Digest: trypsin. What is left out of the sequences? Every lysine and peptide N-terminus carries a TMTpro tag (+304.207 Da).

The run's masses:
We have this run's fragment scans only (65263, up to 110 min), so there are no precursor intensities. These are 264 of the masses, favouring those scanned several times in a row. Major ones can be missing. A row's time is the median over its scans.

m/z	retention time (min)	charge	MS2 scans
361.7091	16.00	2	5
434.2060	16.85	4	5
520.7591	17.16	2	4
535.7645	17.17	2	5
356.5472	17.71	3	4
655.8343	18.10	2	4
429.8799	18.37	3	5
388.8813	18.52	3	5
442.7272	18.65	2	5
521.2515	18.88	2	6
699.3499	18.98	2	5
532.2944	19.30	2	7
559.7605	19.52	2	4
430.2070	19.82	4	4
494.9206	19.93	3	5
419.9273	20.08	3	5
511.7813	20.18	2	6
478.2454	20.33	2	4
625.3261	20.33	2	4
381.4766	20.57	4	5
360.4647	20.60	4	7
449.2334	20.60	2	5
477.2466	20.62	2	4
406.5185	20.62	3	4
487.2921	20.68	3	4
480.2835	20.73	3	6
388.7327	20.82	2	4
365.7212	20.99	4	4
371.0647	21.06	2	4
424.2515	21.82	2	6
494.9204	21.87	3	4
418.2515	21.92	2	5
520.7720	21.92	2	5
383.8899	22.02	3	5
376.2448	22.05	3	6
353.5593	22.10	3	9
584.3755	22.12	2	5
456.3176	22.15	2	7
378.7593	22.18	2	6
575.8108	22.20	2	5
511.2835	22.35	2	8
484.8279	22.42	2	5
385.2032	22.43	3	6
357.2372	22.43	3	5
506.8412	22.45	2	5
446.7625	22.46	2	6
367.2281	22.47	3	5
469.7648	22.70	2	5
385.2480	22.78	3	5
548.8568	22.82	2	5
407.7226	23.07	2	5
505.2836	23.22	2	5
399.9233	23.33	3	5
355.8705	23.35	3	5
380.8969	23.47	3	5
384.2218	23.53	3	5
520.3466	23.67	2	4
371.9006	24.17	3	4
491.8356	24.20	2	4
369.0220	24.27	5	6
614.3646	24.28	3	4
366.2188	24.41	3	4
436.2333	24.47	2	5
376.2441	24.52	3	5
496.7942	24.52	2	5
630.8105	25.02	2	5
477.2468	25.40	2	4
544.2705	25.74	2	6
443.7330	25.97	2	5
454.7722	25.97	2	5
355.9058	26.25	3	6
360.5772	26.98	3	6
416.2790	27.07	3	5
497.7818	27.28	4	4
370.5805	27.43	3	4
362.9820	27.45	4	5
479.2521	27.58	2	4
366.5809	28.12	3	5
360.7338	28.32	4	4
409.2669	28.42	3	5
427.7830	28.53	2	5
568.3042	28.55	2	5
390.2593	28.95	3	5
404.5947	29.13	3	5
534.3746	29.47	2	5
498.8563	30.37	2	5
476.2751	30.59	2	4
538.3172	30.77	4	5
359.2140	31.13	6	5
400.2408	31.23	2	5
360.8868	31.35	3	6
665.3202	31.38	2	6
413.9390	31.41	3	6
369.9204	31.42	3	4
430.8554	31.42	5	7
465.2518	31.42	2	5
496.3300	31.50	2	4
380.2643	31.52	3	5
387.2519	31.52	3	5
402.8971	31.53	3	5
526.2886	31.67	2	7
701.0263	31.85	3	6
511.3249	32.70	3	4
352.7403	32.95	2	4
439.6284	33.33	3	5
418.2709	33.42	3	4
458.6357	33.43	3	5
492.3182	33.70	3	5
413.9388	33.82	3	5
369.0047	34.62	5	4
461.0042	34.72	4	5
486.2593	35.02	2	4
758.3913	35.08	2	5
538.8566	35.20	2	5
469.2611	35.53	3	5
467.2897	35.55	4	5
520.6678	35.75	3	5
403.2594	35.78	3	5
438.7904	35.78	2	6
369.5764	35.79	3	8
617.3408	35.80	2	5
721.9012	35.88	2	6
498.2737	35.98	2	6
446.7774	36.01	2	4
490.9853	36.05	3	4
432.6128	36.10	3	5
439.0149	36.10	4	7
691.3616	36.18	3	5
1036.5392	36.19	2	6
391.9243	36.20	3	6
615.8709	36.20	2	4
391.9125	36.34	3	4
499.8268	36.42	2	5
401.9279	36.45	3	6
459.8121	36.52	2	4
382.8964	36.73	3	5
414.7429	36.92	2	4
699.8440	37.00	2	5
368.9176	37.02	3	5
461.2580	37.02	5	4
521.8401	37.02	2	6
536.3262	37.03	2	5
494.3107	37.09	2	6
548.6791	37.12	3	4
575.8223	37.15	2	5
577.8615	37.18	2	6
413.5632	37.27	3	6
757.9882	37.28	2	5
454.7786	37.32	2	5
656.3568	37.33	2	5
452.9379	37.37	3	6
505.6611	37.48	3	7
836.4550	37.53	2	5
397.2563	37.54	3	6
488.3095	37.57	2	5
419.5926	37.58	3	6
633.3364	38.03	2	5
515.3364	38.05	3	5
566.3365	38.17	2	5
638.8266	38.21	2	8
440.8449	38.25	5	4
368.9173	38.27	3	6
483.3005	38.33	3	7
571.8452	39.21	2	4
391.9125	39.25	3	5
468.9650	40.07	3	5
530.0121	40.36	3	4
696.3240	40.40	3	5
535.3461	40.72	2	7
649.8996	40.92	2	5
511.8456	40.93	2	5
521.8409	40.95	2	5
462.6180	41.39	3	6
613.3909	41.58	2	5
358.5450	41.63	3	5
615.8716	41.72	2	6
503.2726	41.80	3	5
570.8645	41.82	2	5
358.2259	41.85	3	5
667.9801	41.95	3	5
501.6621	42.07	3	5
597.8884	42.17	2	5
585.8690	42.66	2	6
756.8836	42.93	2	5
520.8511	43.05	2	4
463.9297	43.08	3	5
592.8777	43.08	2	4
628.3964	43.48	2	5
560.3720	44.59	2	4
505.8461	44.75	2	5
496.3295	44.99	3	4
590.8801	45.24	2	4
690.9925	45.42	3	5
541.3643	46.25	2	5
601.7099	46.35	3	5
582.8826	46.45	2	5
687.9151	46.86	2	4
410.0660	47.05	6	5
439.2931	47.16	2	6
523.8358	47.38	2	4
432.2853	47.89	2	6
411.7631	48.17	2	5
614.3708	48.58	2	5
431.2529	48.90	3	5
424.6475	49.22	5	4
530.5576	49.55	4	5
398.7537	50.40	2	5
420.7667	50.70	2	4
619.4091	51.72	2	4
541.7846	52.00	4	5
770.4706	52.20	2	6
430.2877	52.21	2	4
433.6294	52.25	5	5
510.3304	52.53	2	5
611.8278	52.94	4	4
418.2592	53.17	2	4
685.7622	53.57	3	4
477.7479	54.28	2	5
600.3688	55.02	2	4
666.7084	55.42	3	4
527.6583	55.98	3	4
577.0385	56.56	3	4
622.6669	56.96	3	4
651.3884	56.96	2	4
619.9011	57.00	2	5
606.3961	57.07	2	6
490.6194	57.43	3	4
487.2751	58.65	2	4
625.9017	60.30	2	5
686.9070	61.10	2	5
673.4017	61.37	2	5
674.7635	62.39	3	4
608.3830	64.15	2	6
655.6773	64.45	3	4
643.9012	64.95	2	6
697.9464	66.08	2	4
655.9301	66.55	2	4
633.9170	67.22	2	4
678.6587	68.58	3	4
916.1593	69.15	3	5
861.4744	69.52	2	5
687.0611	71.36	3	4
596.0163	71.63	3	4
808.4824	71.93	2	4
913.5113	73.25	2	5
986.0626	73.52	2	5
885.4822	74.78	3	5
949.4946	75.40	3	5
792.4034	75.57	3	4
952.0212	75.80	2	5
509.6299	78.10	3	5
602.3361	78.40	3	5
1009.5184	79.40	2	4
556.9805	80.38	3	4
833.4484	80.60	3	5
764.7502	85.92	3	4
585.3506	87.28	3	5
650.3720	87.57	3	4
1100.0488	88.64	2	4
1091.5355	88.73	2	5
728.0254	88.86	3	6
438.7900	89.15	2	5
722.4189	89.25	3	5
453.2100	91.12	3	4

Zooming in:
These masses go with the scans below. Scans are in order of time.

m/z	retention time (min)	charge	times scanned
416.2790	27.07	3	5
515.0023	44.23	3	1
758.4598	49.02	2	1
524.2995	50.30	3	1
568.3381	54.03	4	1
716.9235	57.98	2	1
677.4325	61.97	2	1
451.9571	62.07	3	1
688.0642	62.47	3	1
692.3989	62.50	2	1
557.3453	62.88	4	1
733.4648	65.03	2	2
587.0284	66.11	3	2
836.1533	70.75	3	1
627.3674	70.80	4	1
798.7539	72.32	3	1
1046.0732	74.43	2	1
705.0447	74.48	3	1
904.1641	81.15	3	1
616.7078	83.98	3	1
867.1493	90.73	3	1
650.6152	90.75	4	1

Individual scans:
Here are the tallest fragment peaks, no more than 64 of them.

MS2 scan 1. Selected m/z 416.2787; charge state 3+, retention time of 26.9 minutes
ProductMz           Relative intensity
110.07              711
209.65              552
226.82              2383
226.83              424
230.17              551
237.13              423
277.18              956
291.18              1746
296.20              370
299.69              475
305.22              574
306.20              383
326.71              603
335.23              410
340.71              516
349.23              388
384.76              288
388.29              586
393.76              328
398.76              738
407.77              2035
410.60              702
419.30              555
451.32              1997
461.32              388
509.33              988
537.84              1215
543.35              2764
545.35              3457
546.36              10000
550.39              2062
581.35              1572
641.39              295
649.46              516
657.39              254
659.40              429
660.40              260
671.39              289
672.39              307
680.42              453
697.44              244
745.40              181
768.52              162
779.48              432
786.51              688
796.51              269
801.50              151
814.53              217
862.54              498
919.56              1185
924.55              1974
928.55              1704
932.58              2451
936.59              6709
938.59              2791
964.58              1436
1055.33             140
Identified fragments: no assignments
ID: no peptide assigned

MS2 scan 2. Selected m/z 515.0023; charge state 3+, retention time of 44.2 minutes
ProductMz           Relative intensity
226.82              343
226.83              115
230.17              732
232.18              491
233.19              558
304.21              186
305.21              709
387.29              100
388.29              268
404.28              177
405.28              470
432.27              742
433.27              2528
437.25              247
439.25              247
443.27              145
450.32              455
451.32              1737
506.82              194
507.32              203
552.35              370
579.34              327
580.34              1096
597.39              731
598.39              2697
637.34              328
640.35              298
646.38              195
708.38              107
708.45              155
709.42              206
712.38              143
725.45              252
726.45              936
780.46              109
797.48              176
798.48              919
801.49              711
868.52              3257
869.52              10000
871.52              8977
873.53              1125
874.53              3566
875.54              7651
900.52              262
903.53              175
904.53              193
Identified fragments: no assignments
ID: no peptide assigned

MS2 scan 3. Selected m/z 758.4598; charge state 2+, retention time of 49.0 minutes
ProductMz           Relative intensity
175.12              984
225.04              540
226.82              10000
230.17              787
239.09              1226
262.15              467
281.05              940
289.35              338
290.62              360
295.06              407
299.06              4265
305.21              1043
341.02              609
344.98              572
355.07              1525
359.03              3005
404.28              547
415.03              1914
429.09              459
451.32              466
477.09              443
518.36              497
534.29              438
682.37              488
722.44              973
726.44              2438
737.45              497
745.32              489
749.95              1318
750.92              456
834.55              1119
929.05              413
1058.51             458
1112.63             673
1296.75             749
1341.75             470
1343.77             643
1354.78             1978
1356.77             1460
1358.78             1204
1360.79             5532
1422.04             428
Identified fragments:
y1	175.12
cleaved tag	305.21
b1	404.28
b3	682.37
p-NH3^2+	749.95
y4	834.55
y6	1112.63
ID: VYDNLKR [75%]

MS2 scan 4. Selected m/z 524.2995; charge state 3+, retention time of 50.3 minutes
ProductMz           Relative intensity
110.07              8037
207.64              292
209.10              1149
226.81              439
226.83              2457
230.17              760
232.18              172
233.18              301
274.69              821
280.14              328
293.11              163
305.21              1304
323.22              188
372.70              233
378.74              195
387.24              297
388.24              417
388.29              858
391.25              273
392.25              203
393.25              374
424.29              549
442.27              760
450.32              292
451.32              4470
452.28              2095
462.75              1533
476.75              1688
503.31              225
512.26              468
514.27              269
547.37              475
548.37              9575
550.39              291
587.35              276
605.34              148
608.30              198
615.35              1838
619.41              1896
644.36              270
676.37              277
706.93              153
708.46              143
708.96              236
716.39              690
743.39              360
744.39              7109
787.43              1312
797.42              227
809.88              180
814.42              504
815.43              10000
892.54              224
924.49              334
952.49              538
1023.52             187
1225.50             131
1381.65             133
Identified fragments:
imm(H)	110.07
AH internal	209.10
y2^2+	274.69
AHA internal	280.14
YE internal	293.11
cleaved tag	305.21
y4^2+	378.74
a1	424.29
y1	451.32
b1	452.28
b5^2+	476.75
b6^2+	512.26
y2	548.37
a2	587.35
b2	615.35
y3	619.41
a3	716.39
b3	744.39
a4	787.43
b4-H2O	797.42
b4	815.43
a5	924.49
b5	952.49
b6	1023.52
ID: FYEAHAPK [99%]

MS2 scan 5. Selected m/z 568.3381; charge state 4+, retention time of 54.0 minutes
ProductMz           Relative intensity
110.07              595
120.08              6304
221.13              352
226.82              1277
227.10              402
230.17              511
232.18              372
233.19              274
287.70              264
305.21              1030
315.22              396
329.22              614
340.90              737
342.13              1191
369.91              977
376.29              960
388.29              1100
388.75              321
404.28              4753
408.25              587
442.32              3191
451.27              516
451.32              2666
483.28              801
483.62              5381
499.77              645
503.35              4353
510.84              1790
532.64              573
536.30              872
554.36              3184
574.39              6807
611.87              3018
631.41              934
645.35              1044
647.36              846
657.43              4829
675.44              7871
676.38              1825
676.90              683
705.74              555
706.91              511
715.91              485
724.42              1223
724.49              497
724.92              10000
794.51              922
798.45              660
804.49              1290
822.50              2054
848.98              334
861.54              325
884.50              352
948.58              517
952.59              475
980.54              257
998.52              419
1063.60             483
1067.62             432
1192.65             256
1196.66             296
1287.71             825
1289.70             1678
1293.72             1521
Identified fragments:
imm(H)	110.07
imm(F)	120.08
PE internal	227.10
cleaved tag	305.21
y3^3+	340.90
PED internal	342.13
y4^3+	369.91
a1	376.29
b1	404.28
y5^3+	408.25
y2^2+	442.32
y6^3+	451.27
y1	451.32
y7^3+	483.62
b2	503.35
y3^2+	510.84
y8^3+	532.64
y4^2+	554.36
b3	574.39
y5^2+	611.87
b4-H2O	657.43
b4	675.44
y7-H2O^2+	715.91
y7^2+	724.92
a5	794.51
y8^2+	798.45
b5-H2O	804.49
b5	822.50
y9^2+	848.98
y10^2+	884.50
PEDSHK internal	998.52
ID: VVATFPEDSHKK [99%]

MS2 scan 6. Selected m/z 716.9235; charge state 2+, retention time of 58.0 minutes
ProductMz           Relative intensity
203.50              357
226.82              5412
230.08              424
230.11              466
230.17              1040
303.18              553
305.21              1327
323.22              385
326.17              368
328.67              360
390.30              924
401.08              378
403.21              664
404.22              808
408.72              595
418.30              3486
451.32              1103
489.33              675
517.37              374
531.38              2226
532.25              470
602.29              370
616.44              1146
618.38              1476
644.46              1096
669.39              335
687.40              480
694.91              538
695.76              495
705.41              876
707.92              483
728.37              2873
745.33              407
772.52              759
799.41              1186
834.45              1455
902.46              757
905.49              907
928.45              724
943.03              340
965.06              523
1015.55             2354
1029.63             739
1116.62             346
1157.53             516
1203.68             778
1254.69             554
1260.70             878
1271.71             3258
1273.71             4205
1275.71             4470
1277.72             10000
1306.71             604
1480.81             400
Identified fragments:
y2	303.18
cleaved tag	305.21
a1	390.30
y3	404.22
b1	418.30
b2	531.38
b3	644.46
p-H2O^2+	707.92
b4	772.52
y7	902.46
y8	1015.55
b6	1029.63
ID: ILLQQETQR [99%]

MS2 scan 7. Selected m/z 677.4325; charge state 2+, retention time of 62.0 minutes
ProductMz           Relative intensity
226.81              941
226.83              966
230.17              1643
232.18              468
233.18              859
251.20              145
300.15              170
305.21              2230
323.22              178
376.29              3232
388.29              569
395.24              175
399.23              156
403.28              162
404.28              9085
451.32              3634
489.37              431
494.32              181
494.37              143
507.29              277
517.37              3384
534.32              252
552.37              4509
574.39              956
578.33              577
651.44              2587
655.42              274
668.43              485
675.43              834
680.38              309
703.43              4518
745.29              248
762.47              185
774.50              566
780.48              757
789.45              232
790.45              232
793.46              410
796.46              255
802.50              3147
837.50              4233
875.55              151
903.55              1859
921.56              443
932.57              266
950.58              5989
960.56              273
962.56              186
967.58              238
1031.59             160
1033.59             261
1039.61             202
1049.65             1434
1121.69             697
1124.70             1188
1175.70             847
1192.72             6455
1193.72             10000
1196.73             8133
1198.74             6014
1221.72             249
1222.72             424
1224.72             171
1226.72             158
Identified fragments:
LGE internal	300.15
cleaved tag	305.21
a1	376.29
LGEV internal	399.23
b1	404.28
y1	451.32
a2	489.37
b2	517.37
y2	552.37
b3	574.39
y3	651.44
p-H2O^2+	668.43
a4	675.43
b4	703.43
y4-H2O	762.47
a5	774.50
y4	780.48
b5	802.50
y5	837.50
a6	875.55
b6	903.55
y6-H2O	932.57
y6	950.58
ID: VLGEVTK [99%]

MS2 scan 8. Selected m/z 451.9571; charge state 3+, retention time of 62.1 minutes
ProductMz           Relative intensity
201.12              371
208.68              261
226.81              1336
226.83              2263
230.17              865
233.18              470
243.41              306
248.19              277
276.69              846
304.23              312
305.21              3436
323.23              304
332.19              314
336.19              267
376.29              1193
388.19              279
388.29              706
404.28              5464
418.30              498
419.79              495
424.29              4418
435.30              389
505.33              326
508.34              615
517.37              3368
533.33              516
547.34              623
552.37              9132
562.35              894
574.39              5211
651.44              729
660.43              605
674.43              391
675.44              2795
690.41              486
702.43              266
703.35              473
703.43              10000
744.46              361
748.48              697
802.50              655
The same neutral mass as scan 7, in a different charge state and at about the same time. Recurring here: scan 7's b1, b2, b3, b4, b5, y2 and y3.
Identified fragments:
VT internal	201.12
y2^2+	276.69
cleaved tag	305.21
a1	376.29
b1	404.28
b2	517.37
y2	552.37
b3	574.39
y3	651.44
a4	675.44
b4	703.43
b5	802.50
ID: VLGEVTK [90%]

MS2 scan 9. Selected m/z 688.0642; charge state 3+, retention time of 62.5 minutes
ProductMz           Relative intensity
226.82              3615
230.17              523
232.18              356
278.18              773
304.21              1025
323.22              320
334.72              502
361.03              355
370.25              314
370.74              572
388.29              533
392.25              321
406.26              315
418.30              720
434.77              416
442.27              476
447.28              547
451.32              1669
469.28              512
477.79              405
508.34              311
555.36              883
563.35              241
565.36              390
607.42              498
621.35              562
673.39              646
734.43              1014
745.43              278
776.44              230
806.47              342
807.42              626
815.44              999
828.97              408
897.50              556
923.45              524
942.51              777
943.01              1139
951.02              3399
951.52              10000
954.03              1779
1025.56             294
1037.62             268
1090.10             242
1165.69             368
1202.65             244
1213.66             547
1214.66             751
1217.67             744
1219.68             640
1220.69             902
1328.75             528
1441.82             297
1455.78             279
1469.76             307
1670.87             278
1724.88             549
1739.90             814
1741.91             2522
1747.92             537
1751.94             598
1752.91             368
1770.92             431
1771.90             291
Identified fragments:
y2^2+	304.21
b1	406.26
y1	451.32
y2	607.42
b3	621.35
b4	734.43
y10-H2O^2+	776.44
y4-NH3	806.47
y11^2+	828.97
b5	897.50
b6	1025.56
y6	1037.62
y7	1165.69
y8	1328.75
y9	1441.82
b10	1455.78
ID: TSQLYQTLTDRK [99%]

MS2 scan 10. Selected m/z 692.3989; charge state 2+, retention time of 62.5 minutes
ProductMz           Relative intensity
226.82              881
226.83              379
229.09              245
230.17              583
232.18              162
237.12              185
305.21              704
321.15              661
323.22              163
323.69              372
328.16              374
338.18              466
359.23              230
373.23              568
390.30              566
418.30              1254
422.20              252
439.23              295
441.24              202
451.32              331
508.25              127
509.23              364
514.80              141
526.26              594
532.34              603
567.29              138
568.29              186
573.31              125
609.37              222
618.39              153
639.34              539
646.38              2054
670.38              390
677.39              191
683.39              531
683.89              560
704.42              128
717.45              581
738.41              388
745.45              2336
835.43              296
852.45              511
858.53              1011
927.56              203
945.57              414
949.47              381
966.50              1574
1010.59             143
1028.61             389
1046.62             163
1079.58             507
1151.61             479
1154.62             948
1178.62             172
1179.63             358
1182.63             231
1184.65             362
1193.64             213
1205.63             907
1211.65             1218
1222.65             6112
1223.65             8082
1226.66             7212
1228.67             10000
Identified fragments:
cleaved tag	305.21
y2-NH3	321.15
NNV internal	328.16
y2	338.18
a1	390.30
b1	418.30
y3-NH3	422.20
y3	439.23
NNVI internal	441.24
y4-H2O	508.25
y4-NH3	509.23
y4	526.26
b2	532.34
a3	618.39
y5	639.34
b3	646.38
p-H2O^2+	683.39
p-NH3^2+	683.89
a4	717.45
y6	738.41
b4	745.45
y7-NH3	835.43
y7	852.45
b5	858.53
b6-H2O	927.56
b6	945.57
y8-NH3	949.47
y8	966.50
b7-H2O	1028.61
b7	1046.62
ID: LNNVISTYR [99%]

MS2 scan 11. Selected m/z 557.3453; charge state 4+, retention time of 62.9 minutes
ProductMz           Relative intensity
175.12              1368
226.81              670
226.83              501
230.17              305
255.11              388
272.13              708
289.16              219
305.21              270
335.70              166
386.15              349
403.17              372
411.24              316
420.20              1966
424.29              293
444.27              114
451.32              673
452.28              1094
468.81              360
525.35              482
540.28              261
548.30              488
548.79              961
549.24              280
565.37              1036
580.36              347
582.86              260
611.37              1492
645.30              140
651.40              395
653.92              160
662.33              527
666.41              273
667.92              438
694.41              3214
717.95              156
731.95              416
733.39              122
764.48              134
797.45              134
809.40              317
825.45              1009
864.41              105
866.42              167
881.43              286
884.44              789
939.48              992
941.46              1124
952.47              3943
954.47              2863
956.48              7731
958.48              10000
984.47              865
Identified fragments:
cleaved tag	305.21
b3-H2O^2+	424.29
y1	451.32
b4^2+	468.81
b5^2+	525.35
y2	580.36
b6^2+	582.86
b7^2+	611.37
y3	651.40
b8^2+	667.92
b9^2+	731.95
y4	764.48
ID: KGAALN[+0.9840]GIQIAEK [90%]

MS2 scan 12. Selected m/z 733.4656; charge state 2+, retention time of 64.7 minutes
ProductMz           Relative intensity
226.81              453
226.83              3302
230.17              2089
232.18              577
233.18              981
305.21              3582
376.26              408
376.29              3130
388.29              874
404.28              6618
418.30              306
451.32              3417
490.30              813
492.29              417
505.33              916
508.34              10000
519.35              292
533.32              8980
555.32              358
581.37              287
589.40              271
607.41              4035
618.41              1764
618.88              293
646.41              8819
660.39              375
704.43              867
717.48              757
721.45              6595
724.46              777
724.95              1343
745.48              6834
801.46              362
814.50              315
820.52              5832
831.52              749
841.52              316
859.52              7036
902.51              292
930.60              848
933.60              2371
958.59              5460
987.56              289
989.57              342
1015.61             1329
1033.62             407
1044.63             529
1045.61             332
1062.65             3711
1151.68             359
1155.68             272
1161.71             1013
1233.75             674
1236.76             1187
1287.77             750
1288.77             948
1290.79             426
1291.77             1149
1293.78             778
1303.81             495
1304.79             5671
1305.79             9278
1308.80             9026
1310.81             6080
Identified fragments:
cleaved tag	305.21
a1	376.29
b1	404.28
y1	451.32
a2	505.33
y2	508.34
b2	533.32
y3-H2O	589.40
y3	607.41
a3	618.41
b3	646.41
y4-NH3	704.43
a4	717.48
y4	721.45
p-H2O^2+	724.46
p-NH3^2+	724.95
b4	745.48
y5	820.52
b5	859.52
a6	930.60
y6	933.60
b6	958.59
b7	1015.61
y7-H2O	1044.63
y7-NH3	1045.61
y7	1062.65
ID: VEIVNVGK [65%] / VELVNVGK [35%]

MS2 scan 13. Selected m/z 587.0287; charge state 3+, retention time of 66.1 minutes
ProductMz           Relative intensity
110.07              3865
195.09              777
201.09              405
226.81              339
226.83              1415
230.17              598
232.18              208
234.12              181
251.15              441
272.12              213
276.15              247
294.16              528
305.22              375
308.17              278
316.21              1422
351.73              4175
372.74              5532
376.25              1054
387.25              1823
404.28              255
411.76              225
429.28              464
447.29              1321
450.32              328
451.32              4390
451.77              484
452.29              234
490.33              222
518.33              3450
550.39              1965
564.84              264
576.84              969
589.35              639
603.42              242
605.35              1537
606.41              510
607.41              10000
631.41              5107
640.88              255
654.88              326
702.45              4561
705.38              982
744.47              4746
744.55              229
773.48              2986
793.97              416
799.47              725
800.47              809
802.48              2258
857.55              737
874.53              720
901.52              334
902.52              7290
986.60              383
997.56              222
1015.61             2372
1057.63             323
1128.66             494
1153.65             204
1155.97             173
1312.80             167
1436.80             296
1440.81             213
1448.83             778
Identified fragments:
imm(H)	110.07
HG internal	195.09
AE internal	201.09
IH internal	251.15
AAE internal	272.12
HGV internal	294.16
cleaved tag	305.22
IHG internal	308.17
y4^2+	372.74
b1	376.25
y5^2+	429.28
b2	447.29
y1	451.32
a3	490.33
b3	518.33
y2	550.39
y8^2+	564.84
b9^2+	576.84
a4	603.42
b10^2+	605.35
y3	607.41
b4	631.41
b11^2+	654.88
b5	702.45
y4	744.47
b6	773.48
y5	857.55
a7	874.53
b7	902.52
y6	986.60
b8	1015.61
y7	1057.63
y8	1128.66
y10	1312.80
ID: AAALAAEIHGVK [99%]

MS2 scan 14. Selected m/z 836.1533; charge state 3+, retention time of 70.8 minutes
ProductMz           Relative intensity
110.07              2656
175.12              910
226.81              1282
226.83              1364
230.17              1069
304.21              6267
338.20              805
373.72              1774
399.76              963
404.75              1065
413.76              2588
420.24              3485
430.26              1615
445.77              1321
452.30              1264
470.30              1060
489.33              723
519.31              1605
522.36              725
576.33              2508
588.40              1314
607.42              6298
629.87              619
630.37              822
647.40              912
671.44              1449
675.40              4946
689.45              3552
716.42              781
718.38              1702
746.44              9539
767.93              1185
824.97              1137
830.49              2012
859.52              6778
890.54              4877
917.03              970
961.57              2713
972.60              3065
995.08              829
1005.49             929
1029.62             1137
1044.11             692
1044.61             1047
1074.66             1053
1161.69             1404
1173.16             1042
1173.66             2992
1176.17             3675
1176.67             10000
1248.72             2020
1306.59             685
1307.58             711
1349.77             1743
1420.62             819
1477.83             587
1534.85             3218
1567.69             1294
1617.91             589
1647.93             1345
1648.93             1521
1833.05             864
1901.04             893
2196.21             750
Identified fragments:
y1	175.12
y2^2+	304.21
b1	420.24
y5^2+	445.77
b2	519.31
b3	576.33
y2	607.42
a4	647.40
b4	675.40
b5	746.44
y12^2+	767.93
b6	859.52
y5	890.54
y6	961.57
b7	972.60
b8	1029.62
y18^2+	1044.11
y18^2+ isotope	1044.61
y7	1074.66
y8	1161.69
y9	1248.72
y10	1349.77
y11	1477.83
y12	1534.85
y13	1647.93
y13 isotope	1648.93
ID: DVGVAIIGQTSSLAPADKR [99%]
Likely interfering peptide: ALVTHLFNGEDATDSQGISAR (3+, m/z 836.10): b2 489.33, b3 588.40, b4 689.45, y7 718.38, y10 1005.49, y13 1306.59, y14 1420.62, y15 1567.69

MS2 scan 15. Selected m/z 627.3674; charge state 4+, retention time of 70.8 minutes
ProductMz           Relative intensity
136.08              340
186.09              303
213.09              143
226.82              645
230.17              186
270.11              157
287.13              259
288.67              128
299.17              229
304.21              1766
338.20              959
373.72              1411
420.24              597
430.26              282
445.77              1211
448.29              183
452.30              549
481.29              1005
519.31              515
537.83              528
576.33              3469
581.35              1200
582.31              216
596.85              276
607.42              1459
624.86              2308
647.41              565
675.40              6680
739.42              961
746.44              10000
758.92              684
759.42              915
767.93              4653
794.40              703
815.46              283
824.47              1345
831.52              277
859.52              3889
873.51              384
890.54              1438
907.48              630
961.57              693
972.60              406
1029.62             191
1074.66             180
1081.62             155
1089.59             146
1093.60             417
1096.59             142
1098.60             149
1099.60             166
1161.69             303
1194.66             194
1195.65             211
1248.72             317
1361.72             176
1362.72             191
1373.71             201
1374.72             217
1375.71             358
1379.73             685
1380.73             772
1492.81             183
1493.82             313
Same neutral mass as scan 14, in a different charge state and at about the same time. Shared peaks include that scan's y2^2+, y5, y5^2+, y6, y7, y8, y9 and y12^2+.
Identified fragments:
GQ internal	186.09
GQT internal	287.13
IGQ internal	299.17
y2^2+	304.21
b1	420.24
y5^2+	445.77
y6^2+	481.29
b2	519.31
y7^2+	537.83
b3	576.33
y8^2+	581.35
y2	607.42
y9^2+	624.86
a4	647.41
b4	675.40
y11^2+	739.42
b5	746.44
y12-H2O^2+	758.92
y12-NH3^2+	759.42
y12^2+	767.93
y13-H2O^2+	815.46
y13^2+	824.47
a6	831.52
b6	859.52
y5-NH3	873.51
y5	890.54
y6	961.57
b7	972.60
b8	1029.62
y7	1074.66
y8	1161.69
y9	1248.72
ID: DVGVAIIGQTSSLAPADKR [99%]

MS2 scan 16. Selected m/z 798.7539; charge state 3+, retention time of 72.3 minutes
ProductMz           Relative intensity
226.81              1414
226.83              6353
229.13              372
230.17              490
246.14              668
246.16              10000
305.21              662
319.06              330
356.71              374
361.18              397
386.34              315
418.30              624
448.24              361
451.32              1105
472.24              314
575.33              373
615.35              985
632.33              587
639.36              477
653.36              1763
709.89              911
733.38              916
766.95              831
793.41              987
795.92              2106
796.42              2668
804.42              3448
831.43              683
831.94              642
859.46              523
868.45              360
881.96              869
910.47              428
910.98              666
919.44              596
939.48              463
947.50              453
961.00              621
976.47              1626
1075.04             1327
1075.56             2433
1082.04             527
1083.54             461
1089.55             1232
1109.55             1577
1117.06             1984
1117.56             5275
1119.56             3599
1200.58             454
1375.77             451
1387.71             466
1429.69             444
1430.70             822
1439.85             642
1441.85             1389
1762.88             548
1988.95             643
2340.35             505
Identified fragments:
y2-NH3	229.13
y2	246.16
cleaved tag	305.21
b4-NH3^2+	356.71
y3	361.18
y5	575.33
b3-NH3	615.35
y6	632.33
b9^2+	653.36
b10^2+	709.89
y7	733.38
b12^2+	795.92
b12^2+ isotope	796.42
y8	804.42
b13^2+	831.43
b5-NH3	859.46
b14^2+	881.96
b15^2+	910.47
y9	919.44
b16^2+	961.00
y10	976.47
b18^2+	1075.04
y11	1089.55
y12-NH3	1200.58
y14	1387.71
y17	1762.88
ID: NGRPFMGLQLGDATGTIDAR [99%]

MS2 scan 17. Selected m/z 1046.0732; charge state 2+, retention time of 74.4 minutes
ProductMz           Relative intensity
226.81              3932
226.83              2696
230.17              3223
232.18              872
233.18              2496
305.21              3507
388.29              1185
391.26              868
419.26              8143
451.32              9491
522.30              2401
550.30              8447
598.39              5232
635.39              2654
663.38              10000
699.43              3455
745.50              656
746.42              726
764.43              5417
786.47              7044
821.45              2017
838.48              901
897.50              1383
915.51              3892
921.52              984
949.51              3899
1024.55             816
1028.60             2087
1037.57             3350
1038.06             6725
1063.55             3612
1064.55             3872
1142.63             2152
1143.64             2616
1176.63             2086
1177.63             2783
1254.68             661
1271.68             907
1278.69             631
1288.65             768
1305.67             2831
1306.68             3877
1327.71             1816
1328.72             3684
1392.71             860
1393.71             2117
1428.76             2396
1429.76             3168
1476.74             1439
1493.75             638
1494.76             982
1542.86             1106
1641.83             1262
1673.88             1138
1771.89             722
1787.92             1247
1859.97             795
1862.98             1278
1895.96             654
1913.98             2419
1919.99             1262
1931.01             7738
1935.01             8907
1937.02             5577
Identified fragments:
cleaved tag	305.21
a1	391.26
b1	419.26
y1	451.32
a2	522.30
b2	550.30
y2	598.39
a3	635.39
b3	663.38
y3	699.43
b4-H2O	746.42
b4	764.43
y4	786.47
b5	821.45
y5-H2O	897.50
y5	915.51
a6	921.52
b6	949.51
y6	1028.60
p-NH3^2+	1037.57
p-NH3^2+ isotope	1038.06
b7	1063.55
b7 isotope	1064.55
y7	1142.63
y7 isotope	1143.64
b8	1176.63
b8 isotope	1177.63
b9-NH3	1288.65
b9	1305.67
b9 isotope	1306.68
y9	1327.71
b10	1392.71
y10	1428.76
y10 isotope	1429.76
b11	1493.75
b11 isotope	1494.76
ID: NMLTGQNLESTFK [99%]

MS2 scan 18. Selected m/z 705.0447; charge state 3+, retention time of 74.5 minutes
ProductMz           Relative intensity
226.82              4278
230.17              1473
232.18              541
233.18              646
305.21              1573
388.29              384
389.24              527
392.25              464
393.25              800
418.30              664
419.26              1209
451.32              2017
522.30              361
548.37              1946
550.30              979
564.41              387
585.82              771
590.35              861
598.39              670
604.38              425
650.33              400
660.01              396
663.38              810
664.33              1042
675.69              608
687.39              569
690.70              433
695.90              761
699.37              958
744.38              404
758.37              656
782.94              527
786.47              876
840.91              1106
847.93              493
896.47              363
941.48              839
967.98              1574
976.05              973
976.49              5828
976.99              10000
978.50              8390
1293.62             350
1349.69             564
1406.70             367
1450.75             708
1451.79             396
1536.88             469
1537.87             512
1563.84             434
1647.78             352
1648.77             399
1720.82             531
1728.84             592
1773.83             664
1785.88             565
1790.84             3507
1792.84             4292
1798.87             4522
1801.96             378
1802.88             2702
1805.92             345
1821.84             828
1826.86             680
Identified fragments:
cleaved tag	305.21
b1	419.26
y1	451.32
a2	522.30
b2	550.30
y2	598.39
b3	663.38
p-NH3^3+	699.37
y4	786.47
y12^2+	847.93
y9	1349.69
y10	1450.75
y11	1563.84
ID: NMLTGQNLESTFK with a sodium ion in place of a proton (+21.982 Da); the site is not settled [40%]

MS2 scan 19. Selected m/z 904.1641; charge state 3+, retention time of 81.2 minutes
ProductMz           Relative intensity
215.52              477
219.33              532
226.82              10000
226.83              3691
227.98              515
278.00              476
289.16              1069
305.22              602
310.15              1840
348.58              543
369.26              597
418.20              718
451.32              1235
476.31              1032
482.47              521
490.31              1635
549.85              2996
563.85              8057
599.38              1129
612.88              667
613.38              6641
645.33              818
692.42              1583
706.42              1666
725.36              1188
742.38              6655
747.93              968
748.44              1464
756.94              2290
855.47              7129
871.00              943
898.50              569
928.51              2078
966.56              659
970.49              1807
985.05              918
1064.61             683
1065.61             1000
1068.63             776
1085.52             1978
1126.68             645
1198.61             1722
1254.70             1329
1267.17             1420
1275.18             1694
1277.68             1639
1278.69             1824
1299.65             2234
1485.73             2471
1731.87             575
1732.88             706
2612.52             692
Identified fragments:
y2	289.16
cleaved tag	305.22
b1^2+	369.26
y3	418.20
b3^2+	490.31
b4^2+	563.85
b5^2+	613.38
y6	645.33
b6^2+	706.42
y7-NH3	725.36
y7	742.38
b7-H2O^2+	747.93
b7-H2O^2+ isotope	748.44
b7^2+	756.94
y8	855.47
b9^2+	871.00
b10^2+	928.51
y9	970.49
b11^2+	985.05
y10	1085.52
b4	1126.68
y11	1198.61
y12	1299.65
y13	1485.73
y15	1731.87
y15 isotope	1732.88
ID: KNQFVWTIDDIPAGVENR [99%]

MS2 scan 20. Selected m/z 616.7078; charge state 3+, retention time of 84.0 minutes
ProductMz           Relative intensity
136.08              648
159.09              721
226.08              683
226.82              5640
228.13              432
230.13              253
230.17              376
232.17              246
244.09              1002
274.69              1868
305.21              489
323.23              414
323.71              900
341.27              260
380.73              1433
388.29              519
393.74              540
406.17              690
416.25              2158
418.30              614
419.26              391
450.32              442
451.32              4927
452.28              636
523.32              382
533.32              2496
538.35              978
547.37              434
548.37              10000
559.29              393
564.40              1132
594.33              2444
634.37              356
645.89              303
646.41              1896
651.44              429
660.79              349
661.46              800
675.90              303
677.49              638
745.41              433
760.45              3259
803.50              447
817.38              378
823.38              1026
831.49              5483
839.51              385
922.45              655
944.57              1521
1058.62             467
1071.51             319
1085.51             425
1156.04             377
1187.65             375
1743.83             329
Identified fragments:
NE-H2O internal	226.08
LN internal	228.13
NE internal	244.09
y2^2+	274.69
cleaved tag	305.21
b1	418.30
y1	451.32
b2	533.32
y2	548.37
b3	646.41
y3	661.46
b4	760.45
a5	803.50
b5	831.49
b6	944.57
b7	1058.62
b8	1187.65
ID: LDLNALNELPK [99%]

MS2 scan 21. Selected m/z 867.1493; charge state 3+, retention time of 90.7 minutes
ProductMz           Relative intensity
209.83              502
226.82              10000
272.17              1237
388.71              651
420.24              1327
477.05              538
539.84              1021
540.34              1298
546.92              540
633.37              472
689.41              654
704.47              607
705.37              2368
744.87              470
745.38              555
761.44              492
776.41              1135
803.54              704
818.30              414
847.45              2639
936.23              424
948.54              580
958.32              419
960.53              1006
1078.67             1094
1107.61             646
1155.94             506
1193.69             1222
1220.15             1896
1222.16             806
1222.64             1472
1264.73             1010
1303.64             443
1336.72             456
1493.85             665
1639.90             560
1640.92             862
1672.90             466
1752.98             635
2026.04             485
Identified fragments:
y2	272.17
b1	420.24
y6^2+	539.84
y6^2+ isotope	540.34
y9^2+	689.41
y3	704.47
b4	705.37
b5	776.41
y4	803.54
b6	847.45
b7	960.53
y6	1078.67
b8	1107.61
y7	1193.69
y8	1264.73
y11	1639.90
y11 isotope	1640.92
y12	1752.98
ID: DLGDAALFDIADQFVKPR [99%]

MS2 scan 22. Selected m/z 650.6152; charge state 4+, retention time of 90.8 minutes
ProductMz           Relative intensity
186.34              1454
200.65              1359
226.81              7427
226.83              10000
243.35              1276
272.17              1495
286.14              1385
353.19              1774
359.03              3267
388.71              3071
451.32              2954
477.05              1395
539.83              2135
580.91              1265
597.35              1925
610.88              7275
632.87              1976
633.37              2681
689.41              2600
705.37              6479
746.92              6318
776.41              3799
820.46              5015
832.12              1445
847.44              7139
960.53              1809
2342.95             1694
Same neutral mass as scan 21, in a different charge state and at about the same time. The peaks in common include that scan's b4, b5, b6, b7, y2, y6^2+ and y9^2+.
Identified fragments:
y2	272.17
LGD internal	286.14
y6^2+	539.83
y7^2+	597.35
y8^2+	632.87
y8^2+ isotope	633.37
y9^2+	689.41
b4	705.37
y10^2+	746.92
b5	776.41
y11^2+	820.46
b6	847.44
b7	960.53
ID: DLGDAALFDIADQFVKPR [99%]

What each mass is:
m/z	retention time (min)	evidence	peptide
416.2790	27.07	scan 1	unknown
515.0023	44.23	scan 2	unknown
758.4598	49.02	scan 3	VYDNLKR (uncertain)
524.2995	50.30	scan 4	FYEAHAPK
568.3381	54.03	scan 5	VVATFPEDSHKK
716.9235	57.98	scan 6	ILLQQETQR
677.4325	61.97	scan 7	VLGEVTK
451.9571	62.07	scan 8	VLGEVTK
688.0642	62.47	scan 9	TSQLYQTLTDRK
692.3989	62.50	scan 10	LNNVISTYR
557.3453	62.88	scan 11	KGAALN[+0.9840]GIQIAEK
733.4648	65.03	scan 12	VEIVNVGK (I or L uncertain)
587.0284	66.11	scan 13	AAALAAEIHGVK
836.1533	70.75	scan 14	DVGVAIIGQTSSLAPADKR
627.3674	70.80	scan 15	DVGVAIIGQTSSLAPADKR
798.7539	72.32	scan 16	NGRPFMGLQLGDATGTIDAR
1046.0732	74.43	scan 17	NMLTGQNLESTFK
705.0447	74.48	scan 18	NMLTGQNLESTFK, carrying a sodium ion in place of a proton (+21.982 Da) at an undetermined site (only a guess)
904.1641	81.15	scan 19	KNQFVWTIDDIPAGVENR
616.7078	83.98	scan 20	LDLNALNELPK
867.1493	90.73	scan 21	DLGDAALFDIADQFVKPR
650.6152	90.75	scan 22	DLGDAALFDIADQFVKPR